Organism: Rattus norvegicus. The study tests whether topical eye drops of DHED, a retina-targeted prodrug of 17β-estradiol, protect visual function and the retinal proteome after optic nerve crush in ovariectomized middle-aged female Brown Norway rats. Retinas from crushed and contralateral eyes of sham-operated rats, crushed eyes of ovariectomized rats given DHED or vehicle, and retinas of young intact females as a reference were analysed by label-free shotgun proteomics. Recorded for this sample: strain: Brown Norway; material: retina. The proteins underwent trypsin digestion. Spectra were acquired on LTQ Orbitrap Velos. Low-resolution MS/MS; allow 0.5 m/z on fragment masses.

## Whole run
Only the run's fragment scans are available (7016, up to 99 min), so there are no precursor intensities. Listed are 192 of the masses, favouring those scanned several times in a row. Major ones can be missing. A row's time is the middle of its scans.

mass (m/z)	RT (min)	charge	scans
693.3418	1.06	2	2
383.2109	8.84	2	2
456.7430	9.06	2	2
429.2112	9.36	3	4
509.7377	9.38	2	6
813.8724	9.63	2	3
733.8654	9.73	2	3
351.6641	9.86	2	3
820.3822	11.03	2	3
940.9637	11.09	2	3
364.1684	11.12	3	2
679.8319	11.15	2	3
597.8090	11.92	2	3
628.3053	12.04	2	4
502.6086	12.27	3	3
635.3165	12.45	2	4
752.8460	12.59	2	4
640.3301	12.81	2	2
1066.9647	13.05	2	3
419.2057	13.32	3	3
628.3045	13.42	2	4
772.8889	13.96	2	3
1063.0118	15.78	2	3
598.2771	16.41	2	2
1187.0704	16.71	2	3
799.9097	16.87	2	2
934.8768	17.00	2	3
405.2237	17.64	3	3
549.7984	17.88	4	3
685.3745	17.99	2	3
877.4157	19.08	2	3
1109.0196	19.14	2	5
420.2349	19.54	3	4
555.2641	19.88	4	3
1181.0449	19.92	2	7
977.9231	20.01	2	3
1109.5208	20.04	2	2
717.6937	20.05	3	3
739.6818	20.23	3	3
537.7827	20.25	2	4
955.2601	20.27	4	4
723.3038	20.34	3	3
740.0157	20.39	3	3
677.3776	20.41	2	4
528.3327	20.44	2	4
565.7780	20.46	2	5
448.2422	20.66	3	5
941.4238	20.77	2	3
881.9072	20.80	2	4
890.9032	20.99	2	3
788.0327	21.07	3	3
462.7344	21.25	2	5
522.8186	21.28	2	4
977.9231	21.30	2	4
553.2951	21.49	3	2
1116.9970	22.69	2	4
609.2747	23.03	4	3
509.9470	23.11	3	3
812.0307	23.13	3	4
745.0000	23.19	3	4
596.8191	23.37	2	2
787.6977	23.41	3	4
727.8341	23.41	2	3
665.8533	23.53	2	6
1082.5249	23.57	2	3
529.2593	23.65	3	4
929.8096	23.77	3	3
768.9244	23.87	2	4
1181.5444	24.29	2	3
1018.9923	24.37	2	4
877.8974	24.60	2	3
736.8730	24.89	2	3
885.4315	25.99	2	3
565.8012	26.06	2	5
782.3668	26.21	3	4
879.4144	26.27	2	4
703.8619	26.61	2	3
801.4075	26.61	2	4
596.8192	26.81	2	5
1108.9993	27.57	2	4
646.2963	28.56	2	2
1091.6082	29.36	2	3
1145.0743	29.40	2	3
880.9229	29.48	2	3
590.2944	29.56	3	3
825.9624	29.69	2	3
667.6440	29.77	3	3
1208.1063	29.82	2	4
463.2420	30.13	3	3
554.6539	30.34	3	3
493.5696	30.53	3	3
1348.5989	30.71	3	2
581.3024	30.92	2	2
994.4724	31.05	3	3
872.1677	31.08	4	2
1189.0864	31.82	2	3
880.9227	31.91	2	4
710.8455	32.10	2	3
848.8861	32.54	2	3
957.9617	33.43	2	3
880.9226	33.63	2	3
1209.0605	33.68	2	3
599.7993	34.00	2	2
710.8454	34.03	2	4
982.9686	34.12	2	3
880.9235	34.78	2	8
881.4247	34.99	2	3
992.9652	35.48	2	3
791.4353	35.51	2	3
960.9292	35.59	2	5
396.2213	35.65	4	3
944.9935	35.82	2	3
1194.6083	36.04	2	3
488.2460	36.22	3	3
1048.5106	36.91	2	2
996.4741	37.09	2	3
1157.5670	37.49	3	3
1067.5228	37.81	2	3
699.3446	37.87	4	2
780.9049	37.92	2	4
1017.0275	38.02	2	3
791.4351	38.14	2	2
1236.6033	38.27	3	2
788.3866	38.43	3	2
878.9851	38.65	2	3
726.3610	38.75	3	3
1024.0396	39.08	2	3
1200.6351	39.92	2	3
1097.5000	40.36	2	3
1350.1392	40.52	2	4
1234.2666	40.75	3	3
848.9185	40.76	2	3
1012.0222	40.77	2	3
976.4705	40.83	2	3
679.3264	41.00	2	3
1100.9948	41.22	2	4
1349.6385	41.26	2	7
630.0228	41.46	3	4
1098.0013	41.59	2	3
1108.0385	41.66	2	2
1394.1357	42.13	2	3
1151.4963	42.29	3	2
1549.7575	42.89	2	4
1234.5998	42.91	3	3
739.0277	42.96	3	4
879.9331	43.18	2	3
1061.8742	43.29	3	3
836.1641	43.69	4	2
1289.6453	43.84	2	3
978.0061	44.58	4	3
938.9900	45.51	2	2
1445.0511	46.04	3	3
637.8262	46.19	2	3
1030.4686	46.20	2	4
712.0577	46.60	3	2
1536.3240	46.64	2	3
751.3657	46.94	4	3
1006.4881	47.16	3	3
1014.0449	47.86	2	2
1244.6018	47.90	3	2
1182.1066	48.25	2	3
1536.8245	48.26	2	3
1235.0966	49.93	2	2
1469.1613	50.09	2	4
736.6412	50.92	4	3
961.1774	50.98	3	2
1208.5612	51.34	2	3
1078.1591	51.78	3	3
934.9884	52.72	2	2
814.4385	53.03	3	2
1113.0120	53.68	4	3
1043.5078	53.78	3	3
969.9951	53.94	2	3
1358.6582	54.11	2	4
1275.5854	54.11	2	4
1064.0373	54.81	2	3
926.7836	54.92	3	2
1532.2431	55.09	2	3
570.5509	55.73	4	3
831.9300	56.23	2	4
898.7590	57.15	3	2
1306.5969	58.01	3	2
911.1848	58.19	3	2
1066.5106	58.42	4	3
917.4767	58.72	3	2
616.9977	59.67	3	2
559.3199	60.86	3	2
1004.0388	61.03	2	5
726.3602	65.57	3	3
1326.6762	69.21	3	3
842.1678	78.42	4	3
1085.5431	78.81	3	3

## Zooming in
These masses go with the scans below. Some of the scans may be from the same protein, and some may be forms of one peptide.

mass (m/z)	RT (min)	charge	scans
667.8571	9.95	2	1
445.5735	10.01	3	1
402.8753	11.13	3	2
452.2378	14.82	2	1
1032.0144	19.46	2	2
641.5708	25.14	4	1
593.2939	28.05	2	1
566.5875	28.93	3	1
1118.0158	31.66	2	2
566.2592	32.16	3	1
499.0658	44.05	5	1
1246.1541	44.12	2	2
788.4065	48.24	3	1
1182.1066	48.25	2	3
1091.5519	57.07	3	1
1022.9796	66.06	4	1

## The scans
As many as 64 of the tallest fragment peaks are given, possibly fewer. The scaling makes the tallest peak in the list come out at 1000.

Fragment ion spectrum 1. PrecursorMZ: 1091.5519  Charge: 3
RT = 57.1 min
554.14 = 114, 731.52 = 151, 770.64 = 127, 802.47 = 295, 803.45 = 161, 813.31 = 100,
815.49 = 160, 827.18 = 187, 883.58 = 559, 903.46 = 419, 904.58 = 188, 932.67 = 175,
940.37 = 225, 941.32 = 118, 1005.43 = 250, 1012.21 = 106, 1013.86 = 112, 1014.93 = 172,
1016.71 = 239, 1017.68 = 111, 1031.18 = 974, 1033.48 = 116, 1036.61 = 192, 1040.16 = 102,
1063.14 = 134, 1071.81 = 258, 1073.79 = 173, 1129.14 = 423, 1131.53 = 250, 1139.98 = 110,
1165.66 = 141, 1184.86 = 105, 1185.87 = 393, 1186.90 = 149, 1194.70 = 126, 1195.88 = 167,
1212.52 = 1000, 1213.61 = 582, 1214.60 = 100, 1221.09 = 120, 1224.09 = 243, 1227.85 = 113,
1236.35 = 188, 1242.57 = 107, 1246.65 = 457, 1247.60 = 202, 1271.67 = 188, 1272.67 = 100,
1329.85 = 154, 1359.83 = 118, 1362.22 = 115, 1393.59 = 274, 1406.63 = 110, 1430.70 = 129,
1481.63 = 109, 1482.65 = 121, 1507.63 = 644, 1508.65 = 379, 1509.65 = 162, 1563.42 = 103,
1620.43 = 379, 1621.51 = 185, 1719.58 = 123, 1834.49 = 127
Assignment: KKEPVGEDESIPEDVLNFDDLTADTLAALK
Confidence: 0.99
Could also be: -
Interpreted peaks: 1212.52 -> b11; 1031.18 -> y19^2+; 1507.63 -> y14; 1213.61 -> b11 13C; 883.58 -> b16^2+ or b8; 1246.65 -> y12; 1129.14 -> b20^2+; 903.46 -> y9; 1185.87 -> b21^2+; 802.47 -> y8; 1393.59 -> y13; 1071.81 -> b19^2+; 1131.53 -> y11; 1016.71 -> y10; 940.37 -> b17^2+; 1247.60 -> y12 13C; 1236.35 -> b22^2+; 904.58 -> y9 13C; 1271.67 -> b23^2+; 827.18 -> b15^2+; 1195.88 -> y22^2+; 803.45 -> y8 13C; 731.52 -> y7; 1013.86 -> b18^2+; 1017.68 -> y10 13C

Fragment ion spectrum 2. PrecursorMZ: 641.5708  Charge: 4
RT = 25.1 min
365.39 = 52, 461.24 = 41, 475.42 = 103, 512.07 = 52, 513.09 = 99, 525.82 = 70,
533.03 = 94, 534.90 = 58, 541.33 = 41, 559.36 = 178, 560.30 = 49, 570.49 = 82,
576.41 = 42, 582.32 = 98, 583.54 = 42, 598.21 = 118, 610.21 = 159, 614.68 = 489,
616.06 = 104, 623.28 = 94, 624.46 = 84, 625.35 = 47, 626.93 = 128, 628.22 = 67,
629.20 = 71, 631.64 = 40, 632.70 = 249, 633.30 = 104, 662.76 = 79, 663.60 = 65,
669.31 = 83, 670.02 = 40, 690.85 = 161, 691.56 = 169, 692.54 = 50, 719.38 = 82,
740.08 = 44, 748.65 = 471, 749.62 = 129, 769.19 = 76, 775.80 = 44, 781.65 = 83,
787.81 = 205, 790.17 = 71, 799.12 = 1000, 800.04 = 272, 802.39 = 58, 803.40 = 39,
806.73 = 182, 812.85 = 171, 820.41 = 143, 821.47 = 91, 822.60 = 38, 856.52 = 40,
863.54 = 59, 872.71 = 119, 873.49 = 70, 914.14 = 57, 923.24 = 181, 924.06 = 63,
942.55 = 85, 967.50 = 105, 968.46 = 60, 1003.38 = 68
Assignment: KTETVC[Carbamidomethyl]TFTDGALVQHQKWEGK
Confidence: 0.99
Could also be: -
Interpreted peaks: 799.12 -> y14^2+; 748.65 -> y13^2+; 923.24 -> y16^2+; 559.36 -> b5; 690.85 -> y12^2+; 820.41 -> b7; 626.93 -> y10^2+; 872.71 -> y15^2+; 967.50 -> b8; 582.32 -> y15^3+; 821.47 -> b7 13C; 669.31 -> y17^3+; 570.49 -> y9^2+; 719.38 -> b6; 968.46 -> b8 13C; 802.39 -> b7-H2O; 560.30 -> b5 13C; 541.33 -> b5-H2O

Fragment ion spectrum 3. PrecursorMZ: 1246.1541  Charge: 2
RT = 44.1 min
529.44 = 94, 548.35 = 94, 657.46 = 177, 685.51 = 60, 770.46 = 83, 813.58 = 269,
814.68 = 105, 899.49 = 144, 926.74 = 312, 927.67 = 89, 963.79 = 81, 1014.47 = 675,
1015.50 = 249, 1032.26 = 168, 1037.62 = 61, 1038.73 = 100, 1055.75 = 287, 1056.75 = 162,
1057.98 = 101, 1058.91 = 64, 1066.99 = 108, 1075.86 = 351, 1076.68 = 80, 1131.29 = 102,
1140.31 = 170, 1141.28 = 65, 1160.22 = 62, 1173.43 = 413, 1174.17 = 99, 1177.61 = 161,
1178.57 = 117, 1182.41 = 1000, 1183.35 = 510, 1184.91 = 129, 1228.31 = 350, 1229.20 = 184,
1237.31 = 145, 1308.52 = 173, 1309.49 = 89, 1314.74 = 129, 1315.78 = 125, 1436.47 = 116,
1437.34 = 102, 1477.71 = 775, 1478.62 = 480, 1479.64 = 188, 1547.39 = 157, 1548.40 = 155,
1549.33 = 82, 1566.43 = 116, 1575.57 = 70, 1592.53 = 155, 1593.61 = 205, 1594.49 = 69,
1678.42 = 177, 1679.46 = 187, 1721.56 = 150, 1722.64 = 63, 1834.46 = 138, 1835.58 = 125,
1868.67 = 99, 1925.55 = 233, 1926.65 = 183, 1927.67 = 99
Assignment: LVESHGFEDYMKELGVGLALRK
Confidence: 0.99
Could also be: -
Interpreted peaks: 1477.71 -> y13; 1014.47 -> b9; 1478.62 -> y13 13C; 1173.43 -> b21^2+; 1075.86 -> y19^2+; 926.74 -> y9; 1055.75 -> y10; 813.58 -> y8; 1015.50 -> b9 13C; 657.46 -> y6; 1308.52 -> b11; 1140.31 -> y20^2+; 1032.26 -> y18^2+; 1056.75 -> y10 13C; 1177.61 -> b10; 1237.31 -> p-H2O^2+; 899.49 -> b8; 1314.74 -> y12; 1315.78 -> y12 13C; 1178.57 -> b10 13C; 1436.47 -> b12; 814.68 -> y8 13C; 1131.29 -> y20-H2O^2+; 1437.34 -> b12 13C; 1038.73 -> y10-NH3 or b19^2+; 548.35 -> b5-H2O; 927.67 -> y9 13C; 1309.49 -> b11 13C; 770.46 -> b7; 963.79 -> y17^2+; 1037.62 -> y10-H2O

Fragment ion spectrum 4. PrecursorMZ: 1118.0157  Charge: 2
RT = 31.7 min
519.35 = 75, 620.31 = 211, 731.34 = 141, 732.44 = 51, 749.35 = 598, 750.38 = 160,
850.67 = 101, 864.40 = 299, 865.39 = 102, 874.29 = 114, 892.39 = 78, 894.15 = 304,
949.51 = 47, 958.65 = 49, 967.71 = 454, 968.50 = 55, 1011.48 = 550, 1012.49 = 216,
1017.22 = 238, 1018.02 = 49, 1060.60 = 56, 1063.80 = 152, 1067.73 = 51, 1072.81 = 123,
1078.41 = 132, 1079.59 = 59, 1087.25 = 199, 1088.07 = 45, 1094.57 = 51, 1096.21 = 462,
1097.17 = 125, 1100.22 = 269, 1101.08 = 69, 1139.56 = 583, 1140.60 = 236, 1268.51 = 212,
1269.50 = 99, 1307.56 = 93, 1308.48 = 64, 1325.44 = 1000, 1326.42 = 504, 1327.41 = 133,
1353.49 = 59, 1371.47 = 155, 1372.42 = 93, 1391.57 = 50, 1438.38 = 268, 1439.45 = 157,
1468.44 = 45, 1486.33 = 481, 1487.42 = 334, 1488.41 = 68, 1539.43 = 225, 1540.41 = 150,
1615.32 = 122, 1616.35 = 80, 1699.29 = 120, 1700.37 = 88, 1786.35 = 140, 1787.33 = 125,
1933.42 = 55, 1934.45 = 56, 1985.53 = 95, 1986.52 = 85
Assignment: TTVFSC[Carbamidomethyl]TLGEKFDETTADGR
Confidence: 0.99
Could also be: -
Interpreted peaks: 1325.44 -> y12; 749.35 -> y7; 1139.56 -> y10; 1011.48 -> y9; 1326.42 -> y12 13C; 1486.33 -> b13; 1096.21 -> b10; 967.71 -> y17^2+; 1487.42 -> b13 13C; 894.15 -> y16^2+; 864.40 -> y8; 1438.38 -> y13; 1017.22 -> y18^2+; 1140.60 -> y10 13C; 1539.43 -> y14; 1012.49 -> y9 13C; 1268.51 -> y11; 620.31 -> y6; 750.38 -> y7 13C; 1439.45 -> y13 13C; 1371.47 -> b12; 1540.41 -> y14 13C; 731.34 -> y7-H2O; 1078.41 -> b10-H2O; 1097.17 -> b10 13C; 865.39 -> y8 13C; 1269.50 -> y11 13C; 1372.42 -> b12 13C; 1307.56 -> y12-H2O; 892.39 -> b8-H2O; 519.35 -> y5; 1353.49 -> b12-H2O; 1079.59 -> b10-H2O 13C; 732.44 -> y7-H2O 13C; 1067.73 -> y19^2+; 949.51 -> b9-H2O; 1468.44 -> b13-H2O

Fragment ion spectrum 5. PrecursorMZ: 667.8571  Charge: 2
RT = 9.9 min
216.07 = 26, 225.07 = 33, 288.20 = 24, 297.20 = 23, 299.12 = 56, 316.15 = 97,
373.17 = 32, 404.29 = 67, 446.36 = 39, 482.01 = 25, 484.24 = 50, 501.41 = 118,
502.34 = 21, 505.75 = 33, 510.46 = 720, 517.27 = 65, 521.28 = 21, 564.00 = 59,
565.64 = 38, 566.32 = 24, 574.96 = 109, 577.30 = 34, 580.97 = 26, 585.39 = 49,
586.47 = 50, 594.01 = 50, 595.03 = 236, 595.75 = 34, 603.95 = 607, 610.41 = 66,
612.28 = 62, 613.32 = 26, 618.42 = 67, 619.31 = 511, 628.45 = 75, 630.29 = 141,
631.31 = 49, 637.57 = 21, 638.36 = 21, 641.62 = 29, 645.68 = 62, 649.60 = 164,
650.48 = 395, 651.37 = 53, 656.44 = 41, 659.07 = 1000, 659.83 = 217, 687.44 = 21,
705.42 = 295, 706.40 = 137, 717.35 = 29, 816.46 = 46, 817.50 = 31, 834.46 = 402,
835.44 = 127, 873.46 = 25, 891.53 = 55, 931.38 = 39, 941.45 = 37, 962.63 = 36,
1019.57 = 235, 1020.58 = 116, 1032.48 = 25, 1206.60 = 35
Assignment: WEGKESTITRK
Confidence: 0.99
Could also be: -
Interpreted peaks: 659.07 -> p-H2O^2+; 510.46 -> y9^2+; 834.46 -> y7; 705.42 -> y6; 595.03 -> b10^2+; 1019.57 -> y9; 630.29 -> b5; 706.40 -> y6 13C; 835.44 -> y7 13C; 501.41 -> y9-H2O^2+ or b4; 1020.58 -> y9 13C; 574.96 -> y10^2+; 316.15 -> b2; 404.29 -> y3; 618.42 -> y5; 517.27 -> y4; 612.28 -> b5-H2O; 484.24 -> b4-NH3; 631.31 -> b5 13C; 816.46 -> y7-H2O; 931.38 -> b8; 962.63 -> y8; 373.17 -> b3; 717.35 -> b6; 1032.48 -> b9; 288.20 -> a2; 687.44 -> y6-H2O

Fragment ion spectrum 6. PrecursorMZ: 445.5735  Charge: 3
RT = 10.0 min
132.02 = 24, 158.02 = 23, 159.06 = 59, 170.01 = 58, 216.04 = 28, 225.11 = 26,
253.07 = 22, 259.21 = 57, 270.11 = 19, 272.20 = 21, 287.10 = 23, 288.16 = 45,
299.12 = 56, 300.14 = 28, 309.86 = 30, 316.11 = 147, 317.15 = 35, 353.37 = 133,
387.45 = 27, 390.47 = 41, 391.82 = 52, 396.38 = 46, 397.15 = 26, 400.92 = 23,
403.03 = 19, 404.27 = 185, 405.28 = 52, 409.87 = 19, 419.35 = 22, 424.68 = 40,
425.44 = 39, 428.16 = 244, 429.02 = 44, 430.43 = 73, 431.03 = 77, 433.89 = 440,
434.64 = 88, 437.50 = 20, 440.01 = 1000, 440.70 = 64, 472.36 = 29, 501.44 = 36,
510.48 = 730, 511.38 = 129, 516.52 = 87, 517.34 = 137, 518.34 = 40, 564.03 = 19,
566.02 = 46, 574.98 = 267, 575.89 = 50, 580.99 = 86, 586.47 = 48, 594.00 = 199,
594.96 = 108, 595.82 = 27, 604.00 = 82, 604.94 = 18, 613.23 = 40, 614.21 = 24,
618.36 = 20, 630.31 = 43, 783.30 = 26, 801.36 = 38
Same neutral mass as scan 5, in a different charge state and at about the same time. The peaks in common include that scan's b2, b5, y3, y4, y5, y9^2+ and y10^2+.
Assignment: WEGKESTITRK
Confidence: 0.99
Could also be: -
Interpreted peaks: 440.01 -> p-H2O^3+; 510.48 -> y9^2+; 574.98 -> y10^2+; 404.27 -> y3; 316.11 -> b2; 517.34 -> y4; 353.37 -> y6^2+; 516.52 -> b9^2+; 405.28 -> y3 13C; 288.16 -> a2; 630.31 -> b5; 518.34 -> y4 13C; 309.86 -> y5^2+; 618.36 -> y5

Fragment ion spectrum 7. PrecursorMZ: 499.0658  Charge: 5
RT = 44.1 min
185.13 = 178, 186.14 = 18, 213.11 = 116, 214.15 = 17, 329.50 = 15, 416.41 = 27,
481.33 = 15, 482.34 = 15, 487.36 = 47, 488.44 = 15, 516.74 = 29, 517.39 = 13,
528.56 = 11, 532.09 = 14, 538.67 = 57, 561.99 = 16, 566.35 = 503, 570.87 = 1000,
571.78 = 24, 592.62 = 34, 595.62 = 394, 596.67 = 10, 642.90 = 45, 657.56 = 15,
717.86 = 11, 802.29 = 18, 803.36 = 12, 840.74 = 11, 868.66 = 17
Assignment: LVESHGFEDYMKELGVGLALRK
Confidence: 0.90
Could also be: -
Interpreted peaks: 566.35 -> b5; 185.13 -> a2; 213.11 -> b2; 487.36 -> y4; 642.90 -> y17^3+; 592.62 -> y11^2+; 416.41 -> y3; 488.44 -> y4 13C

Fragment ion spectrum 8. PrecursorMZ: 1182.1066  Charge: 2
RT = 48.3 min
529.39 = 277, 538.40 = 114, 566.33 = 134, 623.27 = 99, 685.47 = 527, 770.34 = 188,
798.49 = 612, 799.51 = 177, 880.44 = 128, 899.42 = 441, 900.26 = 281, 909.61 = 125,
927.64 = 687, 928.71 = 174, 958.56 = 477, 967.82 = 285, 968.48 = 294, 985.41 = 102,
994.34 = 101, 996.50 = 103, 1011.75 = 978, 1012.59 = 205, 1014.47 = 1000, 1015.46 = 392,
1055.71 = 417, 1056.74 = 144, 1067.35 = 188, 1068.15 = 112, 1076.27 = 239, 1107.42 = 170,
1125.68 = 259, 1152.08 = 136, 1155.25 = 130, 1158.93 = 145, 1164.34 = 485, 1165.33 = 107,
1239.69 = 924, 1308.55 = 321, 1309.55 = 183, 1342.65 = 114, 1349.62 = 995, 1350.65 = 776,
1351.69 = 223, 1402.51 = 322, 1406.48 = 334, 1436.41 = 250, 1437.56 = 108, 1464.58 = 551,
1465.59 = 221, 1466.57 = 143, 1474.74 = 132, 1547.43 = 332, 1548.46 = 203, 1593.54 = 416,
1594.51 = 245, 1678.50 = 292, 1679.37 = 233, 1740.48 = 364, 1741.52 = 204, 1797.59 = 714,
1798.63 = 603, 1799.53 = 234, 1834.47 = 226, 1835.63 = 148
Relative to scan 3, this peptide measures about 128.09 Da lighter. The peaks in common include that scan's b7, b8, b9, b11 and b12. Shifted by that mass: scan 3's y6 to 529.39 (y5 here), y8 to 685.47 (y7 here), y9 to 798.49 (y8 here), y10 to 927.64 (y9 here), y13 to 1349.62 (y12 here).
Assignment: LVESHGFEDYMKELGVGLALR
Confidence: 0.99
Could also be: -
Interpreted peaks: 1014.47 -> b9; 1349.62 -> y12; 1011.75 -> y18^2+; 1350.65 -> y12 13C; 1797.59 -> y16; 927.64 -> y9; 798.49 -> y8; 1798.63 -> y16 13C; 1464.58 -> y13; 685.47 -> y7; 899.42 -> b8; 1055.71 -> y10; 1593.54 -> y14; 1015.46 -> b9 13C; 1308.55 -> b11; 900.26 -> b8 13C; 529.39 -> y5; 1125.68 -> y20^2+; 1436.41 -> b12; 1594.51 -> y14 13C; 1076.27 -> y19^2+; 1465.59 -> y13 13C; 770.34 -> b7; 1309.55 -> b11 13C; 799.51 -> y8 13C; 928.71 -> y9 13C; 1056.74 -> y10 13C; 566.33 -> b5; 538.40 -> a5; 1437.56 -> b12 13C; 996.50 -> b9-H2O; 623.27 -> b6

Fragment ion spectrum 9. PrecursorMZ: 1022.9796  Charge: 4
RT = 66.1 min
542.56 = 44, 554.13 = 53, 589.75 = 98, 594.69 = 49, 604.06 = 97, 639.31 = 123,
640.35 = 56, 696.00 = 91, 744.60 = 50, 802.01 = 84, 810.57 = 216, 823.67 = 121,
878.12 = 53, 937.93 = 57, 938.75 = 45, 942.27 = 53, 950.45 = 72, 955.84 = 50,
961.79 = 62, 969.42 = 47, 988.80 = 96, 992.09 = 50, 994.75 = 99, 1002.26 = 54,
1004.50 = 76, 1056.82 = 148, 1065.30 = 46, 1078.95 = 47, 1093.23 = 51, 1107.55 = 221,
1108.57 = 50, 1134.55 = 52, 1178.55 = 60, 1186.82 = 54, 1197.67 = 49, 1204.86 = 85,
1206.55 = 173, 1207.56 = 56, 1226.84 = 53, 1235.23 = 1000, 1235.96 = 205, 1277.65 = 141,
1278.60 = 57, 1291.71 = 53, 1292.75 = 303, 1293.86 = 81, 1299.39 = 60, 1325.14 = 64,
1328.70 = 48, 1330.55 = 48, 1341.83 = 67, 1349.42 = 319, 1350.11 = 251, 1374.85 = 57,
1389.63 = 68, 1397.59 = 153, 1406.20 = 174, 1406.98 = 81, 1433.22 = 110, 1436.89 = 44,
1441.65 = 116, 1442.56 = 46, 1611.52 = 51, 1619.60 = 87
Assignment: AAFSC[Carbamidomethyl]DKVDIVAINDPFINVNYMVYM[Oxidation]FQYDSTHGK
Confidence: 0.70
Could also be: AAFSC[Carbamidomethyl]DKVDIVAINDPFINVNYM[Oxidation]VYMFQYDSTHGK, probability 0.20
Interpreted peaks for the first candidate: 1235.23 -> y20^2+; 1349.42 -> b24^2+; 1292.75 -> y21^2+; 1350.11 -> y22^2+; 1107.55 -> b10; 810.57 -> b15^2+; 1206.55 -> b11; 1397.59 -> y23-H2O^2+; 1056.82 -> y17^2+; 1277.65 -> b12; 639.31 -> b12^2+; 1433.22 -> y24-H2O^2+; 604.06 -> b11^2+; 988.80 -> b18^2+ or y25-H2O^3+; 696.00 -> b13^2+; 1619.60 -> b15; 950.45 -> y15^2+; 1278.60 -> b12 13C; 1207.56 -> b11 13C; 1108.57 -> b10 13C

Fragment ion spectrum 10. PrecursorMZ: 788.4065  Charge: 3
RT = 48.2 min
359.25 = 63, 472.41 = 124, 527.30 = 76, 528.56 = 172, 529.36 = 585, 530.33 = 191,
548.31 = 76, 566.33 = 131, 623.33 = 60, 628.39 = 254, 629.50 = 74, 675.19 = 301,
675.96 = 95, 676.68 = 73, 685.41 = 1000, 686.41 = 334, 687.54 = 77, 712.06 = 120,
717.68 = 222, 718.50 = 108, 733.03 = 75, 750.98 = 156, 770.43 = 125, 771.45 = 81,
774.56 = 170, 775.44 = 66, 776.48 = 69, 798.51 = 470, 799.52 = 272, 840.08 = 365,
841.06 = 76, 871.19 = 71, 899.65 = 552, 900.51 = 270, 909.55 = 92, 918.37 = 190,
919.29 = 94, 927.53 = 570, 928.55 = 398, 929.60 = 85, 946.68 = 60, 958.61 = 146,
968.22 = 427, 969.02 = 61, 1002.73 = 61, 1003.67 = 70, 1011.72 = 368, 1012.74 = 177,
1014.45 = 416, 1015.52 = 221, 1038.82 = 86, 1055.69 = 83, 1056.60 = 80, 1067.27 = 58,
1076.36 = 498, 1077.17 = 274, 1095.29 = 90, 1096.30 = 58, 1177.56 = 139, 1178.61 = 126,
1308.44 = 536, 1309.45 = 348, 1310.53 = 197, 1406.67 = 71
Same neutral mass as scan 8, in a different charge state and at about the same time. Recurring here: that scan's b11, y5, y7, y8, y9, y10, y18^2+ and y19^2+.
Assignment: LVESHGFEDYMKELGVGLALR
Confidence: 0.99
Could also be: -
Interpreted peaks: 685.41 -> y7; 529.36 -> y5; 927.53 -> y9; 899.65 -> y16^2+; 1308.44 -> b11; 1076.36 -> y19^2+; 798.51 -> y8; 968.22 -> y17^2+; 1014.45 -> b9; 928.55 -> y9 13C; 1011.72 -> y18^2+; 840.08 -> b14^2+; 1309.45 -> b11 13C; 686.41 -> y7 13C; 675.19 -> y12^2+; 799.52 -> y8 13C; 628.39 -> y6; 717.68 -> y19^3+; 1015.52 -> b9 13C; 530.33 -> y5 13C; 918.37 -> b16^2+; 528.56 -> y10^2+; 774.56 -> b13-H2O^2+; 750.98 -> y20^3+; 1177.56 -> b10; 566.33 -> b5; 1178.61 -> b10 13C; 770.43 -> b7; 472.41 -> y4; 909.55 -> y9-H2O or b16-NH3^2+; 1095.29 -> b20^2+; 1038.82 -> b19^2+; 1055.69 -> y10; 771.45 -> b7 13C; 548.31 -> b5-H2O; 733.03 -> y13^2+; 629.50 -> y6 13C; 871.19 -> y15^2+; 359.25 -> y3; 946.68 -> b17^2+; 623.33 -> b6

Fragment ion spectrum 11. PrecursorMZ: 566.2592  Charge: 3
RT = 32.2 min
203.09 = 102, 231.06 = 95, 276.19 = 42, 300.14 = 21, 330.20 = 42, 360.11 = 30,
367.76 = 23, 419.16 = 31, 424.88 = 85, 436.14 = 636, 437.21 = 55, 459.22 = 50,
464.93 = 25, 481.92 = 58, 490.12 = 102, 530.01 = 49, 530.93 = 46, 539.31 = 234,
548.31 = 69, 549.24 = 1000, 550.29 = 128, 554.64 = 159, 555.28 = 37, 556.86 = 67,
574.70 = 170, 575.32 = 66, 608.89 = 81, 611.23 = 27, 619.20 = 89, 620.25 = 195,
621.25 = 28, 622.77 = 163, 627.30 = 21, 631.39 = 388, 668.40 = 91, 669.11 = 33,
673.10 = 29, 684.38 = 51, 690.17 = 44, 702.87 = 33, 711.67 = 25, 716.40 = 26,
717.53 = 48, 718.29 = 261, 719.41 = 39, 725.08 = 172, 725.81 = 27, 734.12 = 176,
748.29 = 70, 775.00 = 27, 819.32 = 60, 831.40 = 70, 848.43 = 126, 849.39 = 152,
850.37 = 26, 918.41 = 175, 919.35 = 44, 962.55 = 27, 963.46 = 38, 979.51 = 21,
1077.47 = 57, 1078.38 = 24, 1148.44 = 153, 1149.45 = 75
Assignment: MVVEC[Carbamidomethyl]VMNNAIC[Carbamidomethyl]TR
Confidence: 0.99
Could also be: -
Interpreted peaks: 549.24 -> y4; 436.14 -> y3; 631.39 -> b11^2+; 718.29 -> b6; 539.31 -> b9^2+; 620.25 -> y5; 734.12 -> y12^2+ or y6; 574.70 -> b10^2+; 622.77 -> b11-H2O^2+ or b11-NH3^2+; 1148.44 -> b10; 849.39 -> b7; 550.29 -> y4 13C; 848.43 -> y7; 203.09 -> a2; 490.12 -> y8^2+; 231.06 -> b2; 619.20 -> b5; 424.88 -> y7^2+; 1149.45 -> b10 13C; 1077.47 -> b9; 437.21 -> y3 13C; 684.38 -> y11^2+; 459.22 -> b4; 330.20 -> b3; 276.19 -> y2; 719.41 -> b6 13C; 963.46 -> b8; 419.16 -> y3-NH3; 621.25 -> y5 13C; 716.40 -> y6-H2O; 850.37 -> b7 13C; 367.76 -> y6^2+; 979.51 -> y8

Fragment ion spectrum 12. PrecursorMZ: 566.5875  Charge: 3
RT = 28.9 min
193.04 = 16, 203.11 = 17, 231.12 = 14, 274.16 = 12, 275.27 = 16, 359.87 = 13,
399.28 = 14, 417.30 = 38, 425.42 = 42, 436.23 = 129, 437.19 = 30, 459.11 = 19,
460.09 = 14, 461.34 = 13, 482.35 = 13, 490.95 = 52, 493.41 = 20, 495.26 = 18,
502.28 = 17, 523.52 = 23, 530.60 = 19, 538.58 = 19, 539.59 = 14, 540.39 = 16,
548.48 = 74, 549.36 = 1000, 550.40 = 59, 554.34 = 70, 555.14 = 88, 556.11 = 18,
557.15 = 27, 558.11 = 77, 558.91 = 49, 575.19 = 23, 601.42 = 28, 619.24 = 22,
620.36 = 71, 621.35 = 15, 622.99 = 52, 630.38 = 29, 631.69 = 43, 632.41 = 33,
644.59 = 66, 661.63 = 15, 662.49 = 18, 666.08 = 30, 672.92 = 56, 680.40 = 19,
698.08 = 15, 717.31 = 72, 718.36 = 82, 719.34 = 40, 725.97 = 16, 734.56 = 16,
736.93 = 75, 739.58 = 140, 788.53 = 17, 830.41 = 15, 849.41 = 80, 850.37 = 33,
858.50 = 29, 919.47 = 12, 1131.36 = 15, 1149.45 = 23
Assignment: MVVEC[Carbamidomethyl]VMN[Deamidated]NAIC[Carbamidomethyl]TR
Confidence: 0.50
Could also be: MVVEC[Carbamidomethyl]VMNN[Deamidated]AIC[Carbamidomethyl]TR, probability 0.45
Interpreted peaks for the first candidate: 549.36 -> y4; 436.23 -> y3; 718.36 -> b6; 717.31 -> y6-NH3; 550.40 -> y4 13C; 622.99 -> b11-H2O^2+; 490.95 -> y8^2+; 719.34 -> b6 13C; 437.19 -> y3 13C; 575.19 -> b10^2+; 1149.45 -> b10; 619.24 -> b5

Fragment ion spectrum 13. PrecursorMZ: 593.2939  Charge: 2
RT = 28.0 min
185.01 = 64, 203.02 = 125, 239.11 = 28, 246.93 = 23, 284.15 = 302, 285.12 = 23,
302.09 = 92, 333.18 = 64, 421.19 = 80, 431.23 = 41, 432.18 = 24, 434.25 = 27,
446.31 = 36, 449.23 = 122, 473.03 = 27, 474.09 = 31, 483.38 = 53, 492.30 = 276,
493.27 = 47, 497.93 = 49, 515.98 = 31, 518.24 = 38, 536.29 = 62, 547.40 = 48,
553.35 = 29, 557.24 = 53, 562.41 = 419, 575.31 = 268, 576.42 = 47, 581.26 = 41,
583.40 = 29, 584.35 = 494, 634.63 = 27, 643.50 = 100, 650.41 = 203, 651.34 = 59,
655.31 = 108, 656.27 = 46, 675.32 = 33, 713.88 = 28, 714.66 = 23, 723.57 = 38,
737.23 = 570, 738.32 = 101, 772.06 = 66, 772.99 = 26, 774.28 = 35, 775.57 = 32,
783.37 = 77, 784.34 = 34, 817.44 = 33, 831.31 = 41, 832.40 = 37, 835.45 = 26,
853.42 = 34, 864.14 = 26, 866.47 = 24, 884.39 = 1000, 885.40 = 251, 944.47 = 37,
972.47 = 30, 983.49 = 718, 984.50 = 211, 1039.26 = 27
Assignment: TTVFSCTLGEK
Confidence: 0.99
Could also be: -
Interpreted peaks: 884.39 -> y8; 983.49 -> y9; 737.23 -> y7; 584.35 -> p-H2O^2+; 284.15 -> b3-H2O; 492.30 -> y9^2+; 885.40 -> y8 13C; 984.50 -> y9 13C; 650.41 -> y6; 203.02 -> b2; 449.23 -> b4; 738.32 -> y7 13C; 302.09 -> b3; 421.19 -> a4; 185.01 -> b2-H2O; 333.18 -> y3; 536.29 -> b5; 651.34 -> y6 13C; 547.40 -> y5; 431.23 -> b4-H2O; 518.24 -> b5-H2O; 446.31 -> y4; 853.42 -> b8; 835.45 -> b8-H2O; 866.47 -> y8-H2O

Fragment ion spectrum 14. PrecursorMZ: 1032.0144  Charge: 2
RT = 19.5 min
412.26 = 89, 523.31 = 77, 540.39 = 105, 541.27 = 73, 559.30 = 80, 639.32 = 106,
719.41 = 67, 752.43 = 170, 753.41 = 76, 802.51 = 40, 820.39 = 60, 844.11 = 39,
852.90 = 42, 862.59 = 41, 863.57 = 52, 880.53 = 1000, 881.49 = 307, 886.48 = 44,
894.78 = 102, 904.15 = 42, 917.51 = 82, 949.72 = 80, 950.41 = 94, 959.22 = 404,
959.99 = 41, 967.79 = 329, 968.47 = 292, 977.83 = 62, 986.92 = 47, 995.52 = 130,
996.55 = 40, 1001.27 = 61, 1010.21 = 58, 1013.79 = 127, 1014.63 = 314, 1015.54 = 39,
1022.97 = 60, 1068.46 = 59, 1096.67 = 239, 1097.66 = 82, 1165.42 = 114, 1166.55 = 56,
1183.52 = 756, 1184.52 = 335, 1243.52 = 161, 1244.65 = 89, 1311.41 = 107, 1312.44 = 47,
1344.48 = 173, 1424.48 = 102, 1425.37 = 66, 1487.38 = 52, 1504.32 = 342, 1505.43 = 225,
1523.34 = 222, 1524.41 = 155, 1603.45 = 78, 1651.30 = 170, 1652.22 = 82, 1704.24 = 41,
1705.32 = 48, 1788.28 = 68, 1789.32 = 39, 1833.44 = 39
Relative to scan 2, this peptide measures about 500.24 Da lighter. Shared peaks include scan 2's b5, b6 and b7.
Assignment: KTETVC[Carbamidomethyl]TFTDGALVQHQK
Confidence: 0.99
Could also be: -
Interpreted peaks: 880.53 -> y8; 1183.52 -> b10; 959.22 -> b17^2+ or y17-H2O^2+; 1504.32 -> y13; 1184.52 -> b10 13C; 967.79 -> y17^2+; 881.49 -> y8 13C; 1096.67 -> y10; 1505.43 -> y13 13C; 1344.48 -> y12; 752.43 -> y6; 1243.52 -> y11; 995.52 -> y9; 1165.42 -> b10-H2O; 1311.41 -> b12; 639.32 -> y5; 540.39 -> y4; 1424.48 -> b13; 950.41 -> b8-NH3; 1244.65 -> y11 13C; 412.26 -> y3; 917.51 -> y16^2+; 1097.66 -> y10 13C; 559.30 -> b5; 523.31 -> y4-NH3; 753.41 -> y6 13C; 719.41 -> b6; 1425.37 -> b13 13C; 820.39 -> b7; 1022.97 -> p-H2O^2+; 1068.46 -> b9; 863.57 -> y8-NH3; 1312.44 -> b12 13C; 852.90 -> y15^2+; 862.59 -> y8-H2O; 996.55 -> y9 13C

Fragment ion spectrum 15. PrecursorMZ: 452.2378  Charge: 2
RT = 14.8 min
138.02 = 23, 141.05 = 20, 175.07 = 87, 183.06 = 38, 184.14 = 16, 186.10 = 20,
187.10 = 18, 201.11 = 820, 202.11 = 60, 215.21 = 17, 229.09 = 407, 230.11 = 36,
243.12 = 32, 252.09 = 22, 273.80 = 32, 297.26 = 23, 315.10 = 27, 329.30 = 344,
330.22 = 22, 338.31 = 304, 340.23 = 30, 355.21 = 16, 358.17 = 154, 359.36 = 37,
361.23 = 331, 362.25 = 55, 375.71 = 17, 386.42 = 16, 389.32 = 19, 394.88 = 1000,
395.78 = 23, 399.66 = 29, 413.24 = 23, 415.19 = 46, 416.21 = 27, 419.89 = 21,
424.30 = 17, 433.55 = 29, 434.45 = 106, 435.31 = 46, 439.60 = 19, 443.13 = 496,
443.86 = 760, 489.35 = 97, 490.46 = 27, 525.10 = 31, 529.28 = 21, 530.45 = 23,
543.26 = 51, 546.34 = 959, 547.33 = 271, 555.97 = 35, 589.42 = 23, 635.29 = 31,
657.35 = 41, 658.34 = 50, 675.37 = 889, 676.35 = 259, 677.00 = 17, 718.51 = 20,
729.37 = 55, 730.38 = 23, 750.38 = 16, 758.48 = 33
Assignment: DLEGKWR
Confidence: 0.99
Could also be: -
Interpreted peaks: 394.88 -> y6^2+; 546.34 -> y4; 675.37 -> y5; 201.11 -> a2; 443.13 -> p-H2O^2+; 229.09 -> b2; 361.23 -> y2; 338.31 -> y5^2+; 547.33 -> y4 13C; 676.35 -> y5 13C; 358.17 -> b3; 489.35 -> y3; 175.07 -> y1; 362.25 -> y2 13C; 729.37 -> b6; 543.26 -> b5; 658.34 -> y5-NH3; 415.19 -> b4; 657.35 -> y5-H2O; 359.36 -> b3 13C; 340.23 -> b3-H2O; 490.46 -> y3 13C; 730.38 -> b6 13C; 529.28 -> y4-NH3

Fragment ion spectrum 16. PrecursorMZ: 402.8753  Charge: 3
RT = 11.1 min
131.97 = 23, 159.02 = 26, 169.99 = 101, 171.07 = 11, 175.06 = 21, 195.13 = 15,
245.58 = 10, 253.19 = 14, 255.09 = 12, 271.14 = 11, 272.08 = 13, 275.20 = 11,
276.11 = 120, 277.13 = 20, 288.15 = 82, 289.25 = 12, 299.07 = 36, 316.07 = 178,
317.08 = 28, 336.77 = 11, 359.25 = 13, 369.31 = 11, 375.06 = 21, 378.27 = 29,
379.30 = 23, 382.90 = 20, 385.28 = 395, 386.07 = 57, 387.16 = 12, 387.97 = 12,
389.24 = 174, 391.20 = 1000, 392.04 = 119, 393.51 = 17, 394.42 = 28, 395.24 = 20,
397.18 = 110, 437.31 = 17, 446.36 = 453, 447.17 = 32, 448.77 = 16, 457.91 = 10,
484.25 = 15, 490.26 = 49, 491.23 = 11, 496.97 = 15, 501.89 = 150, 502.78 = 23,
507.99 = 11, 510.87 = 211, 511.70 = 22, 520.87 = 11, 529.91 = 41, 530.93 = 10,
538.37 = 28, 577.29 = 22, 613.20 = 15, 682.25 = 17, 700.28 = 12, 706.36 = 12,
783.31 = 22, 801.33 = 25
Relative to scan 6, this peptide measures about 128.09 Da lighter. Shared peaks include that scan's b2. Shifted by that mass, divided by the ion's charge: scan 6's y3 to 276.11 (y2 here), y4 to 389.24 (y3 here), y5 to 490.26 (y4 here), y9^2+ to 446.36 (y8^2+ here), y10^2+ to 510.87 (y9^2+ here).
Assignment: WEGKESTITR
Confidence: 0.99
Could also be: -
Interpreted peaks: 446.36 -> y8^2+; 510.87 -> y9^2+; 316.07 -> b2; 389.24 -> y3; 501.89 -> y9-H2O^2+; 276.11 -> y2; 397.18 -> p-H2O^3+; 288.15 -> a2; 490.26 -> y4; 801.33 -> b7-NH3; 577.29 -> y5; 175.06 -> y1; 491.23 -> y4 13C

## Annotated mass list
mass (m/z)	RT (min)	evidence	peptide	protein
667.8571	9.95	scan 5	WEGKESTITRK	Fabp5
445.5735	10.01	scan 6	WEGKESTITRK	Fabp5
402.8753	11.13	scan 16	WEGKESTITR	Fabp5
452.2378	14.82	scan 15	DLEGKWR	Fabp5
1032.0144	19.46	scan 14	KTETVC[Carbamidomethyl]TFTDGALVQHQK	Fabp5
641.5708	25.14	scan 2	KTETVC[Carbamidomethyl]TFTDGALVQHQKWEGK	Fabp5
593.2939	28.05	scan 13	TTVFSCTLGEK	Fabp5
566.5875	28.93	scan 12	MVVEC[Carbamidomethyl]VMN[Deamidated]NAIC[Carbamidomethyl]TR (site uncertain)	Fabp5
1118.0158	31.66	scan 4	TTVFSC[Carbamidomethyl]TLGEKFDETTADGR	Fabp5
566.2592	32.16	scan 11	MVVEC[Carbamidomethyl]VMNNAIC[Carbamidomethyl]TR	Fabp5
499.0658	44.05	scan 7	LVESHGFEDYMKELGVGLALRK	Fabp5
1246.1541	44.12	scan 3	LVESHGFEDYMKELGVGLALRK	Fabp5
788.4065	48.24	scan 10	LVESHGFEDYMKELGVGLALR	Fabp5
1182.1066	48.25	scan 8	LVESHGFEDYMKELGVGLALR	Fabp5
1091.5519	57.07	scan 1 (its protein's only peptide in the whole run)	KKEPVGEDESIPEDVLNFDDLTADTLAALK	Sars1 (rests on one peptide)
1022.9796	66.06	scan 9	AAFSC[Carbamidomethyl]DKVDIVAINDPFINVNYMVYM[Oxidation]FQYDSTHGK (site uncertain)	a variant or close relative of Gapdh

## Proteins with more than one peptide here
- Scans 2, 3, 4, 5, 6, 7, 8, 10, 11, 12, 13, 14, 15 and 16: 10 peptides of Fatty acid-binding protein 5 (Fabp5, P55053). These scans cover residues 6-34, 62-110 and 116-129 of its 135 residues.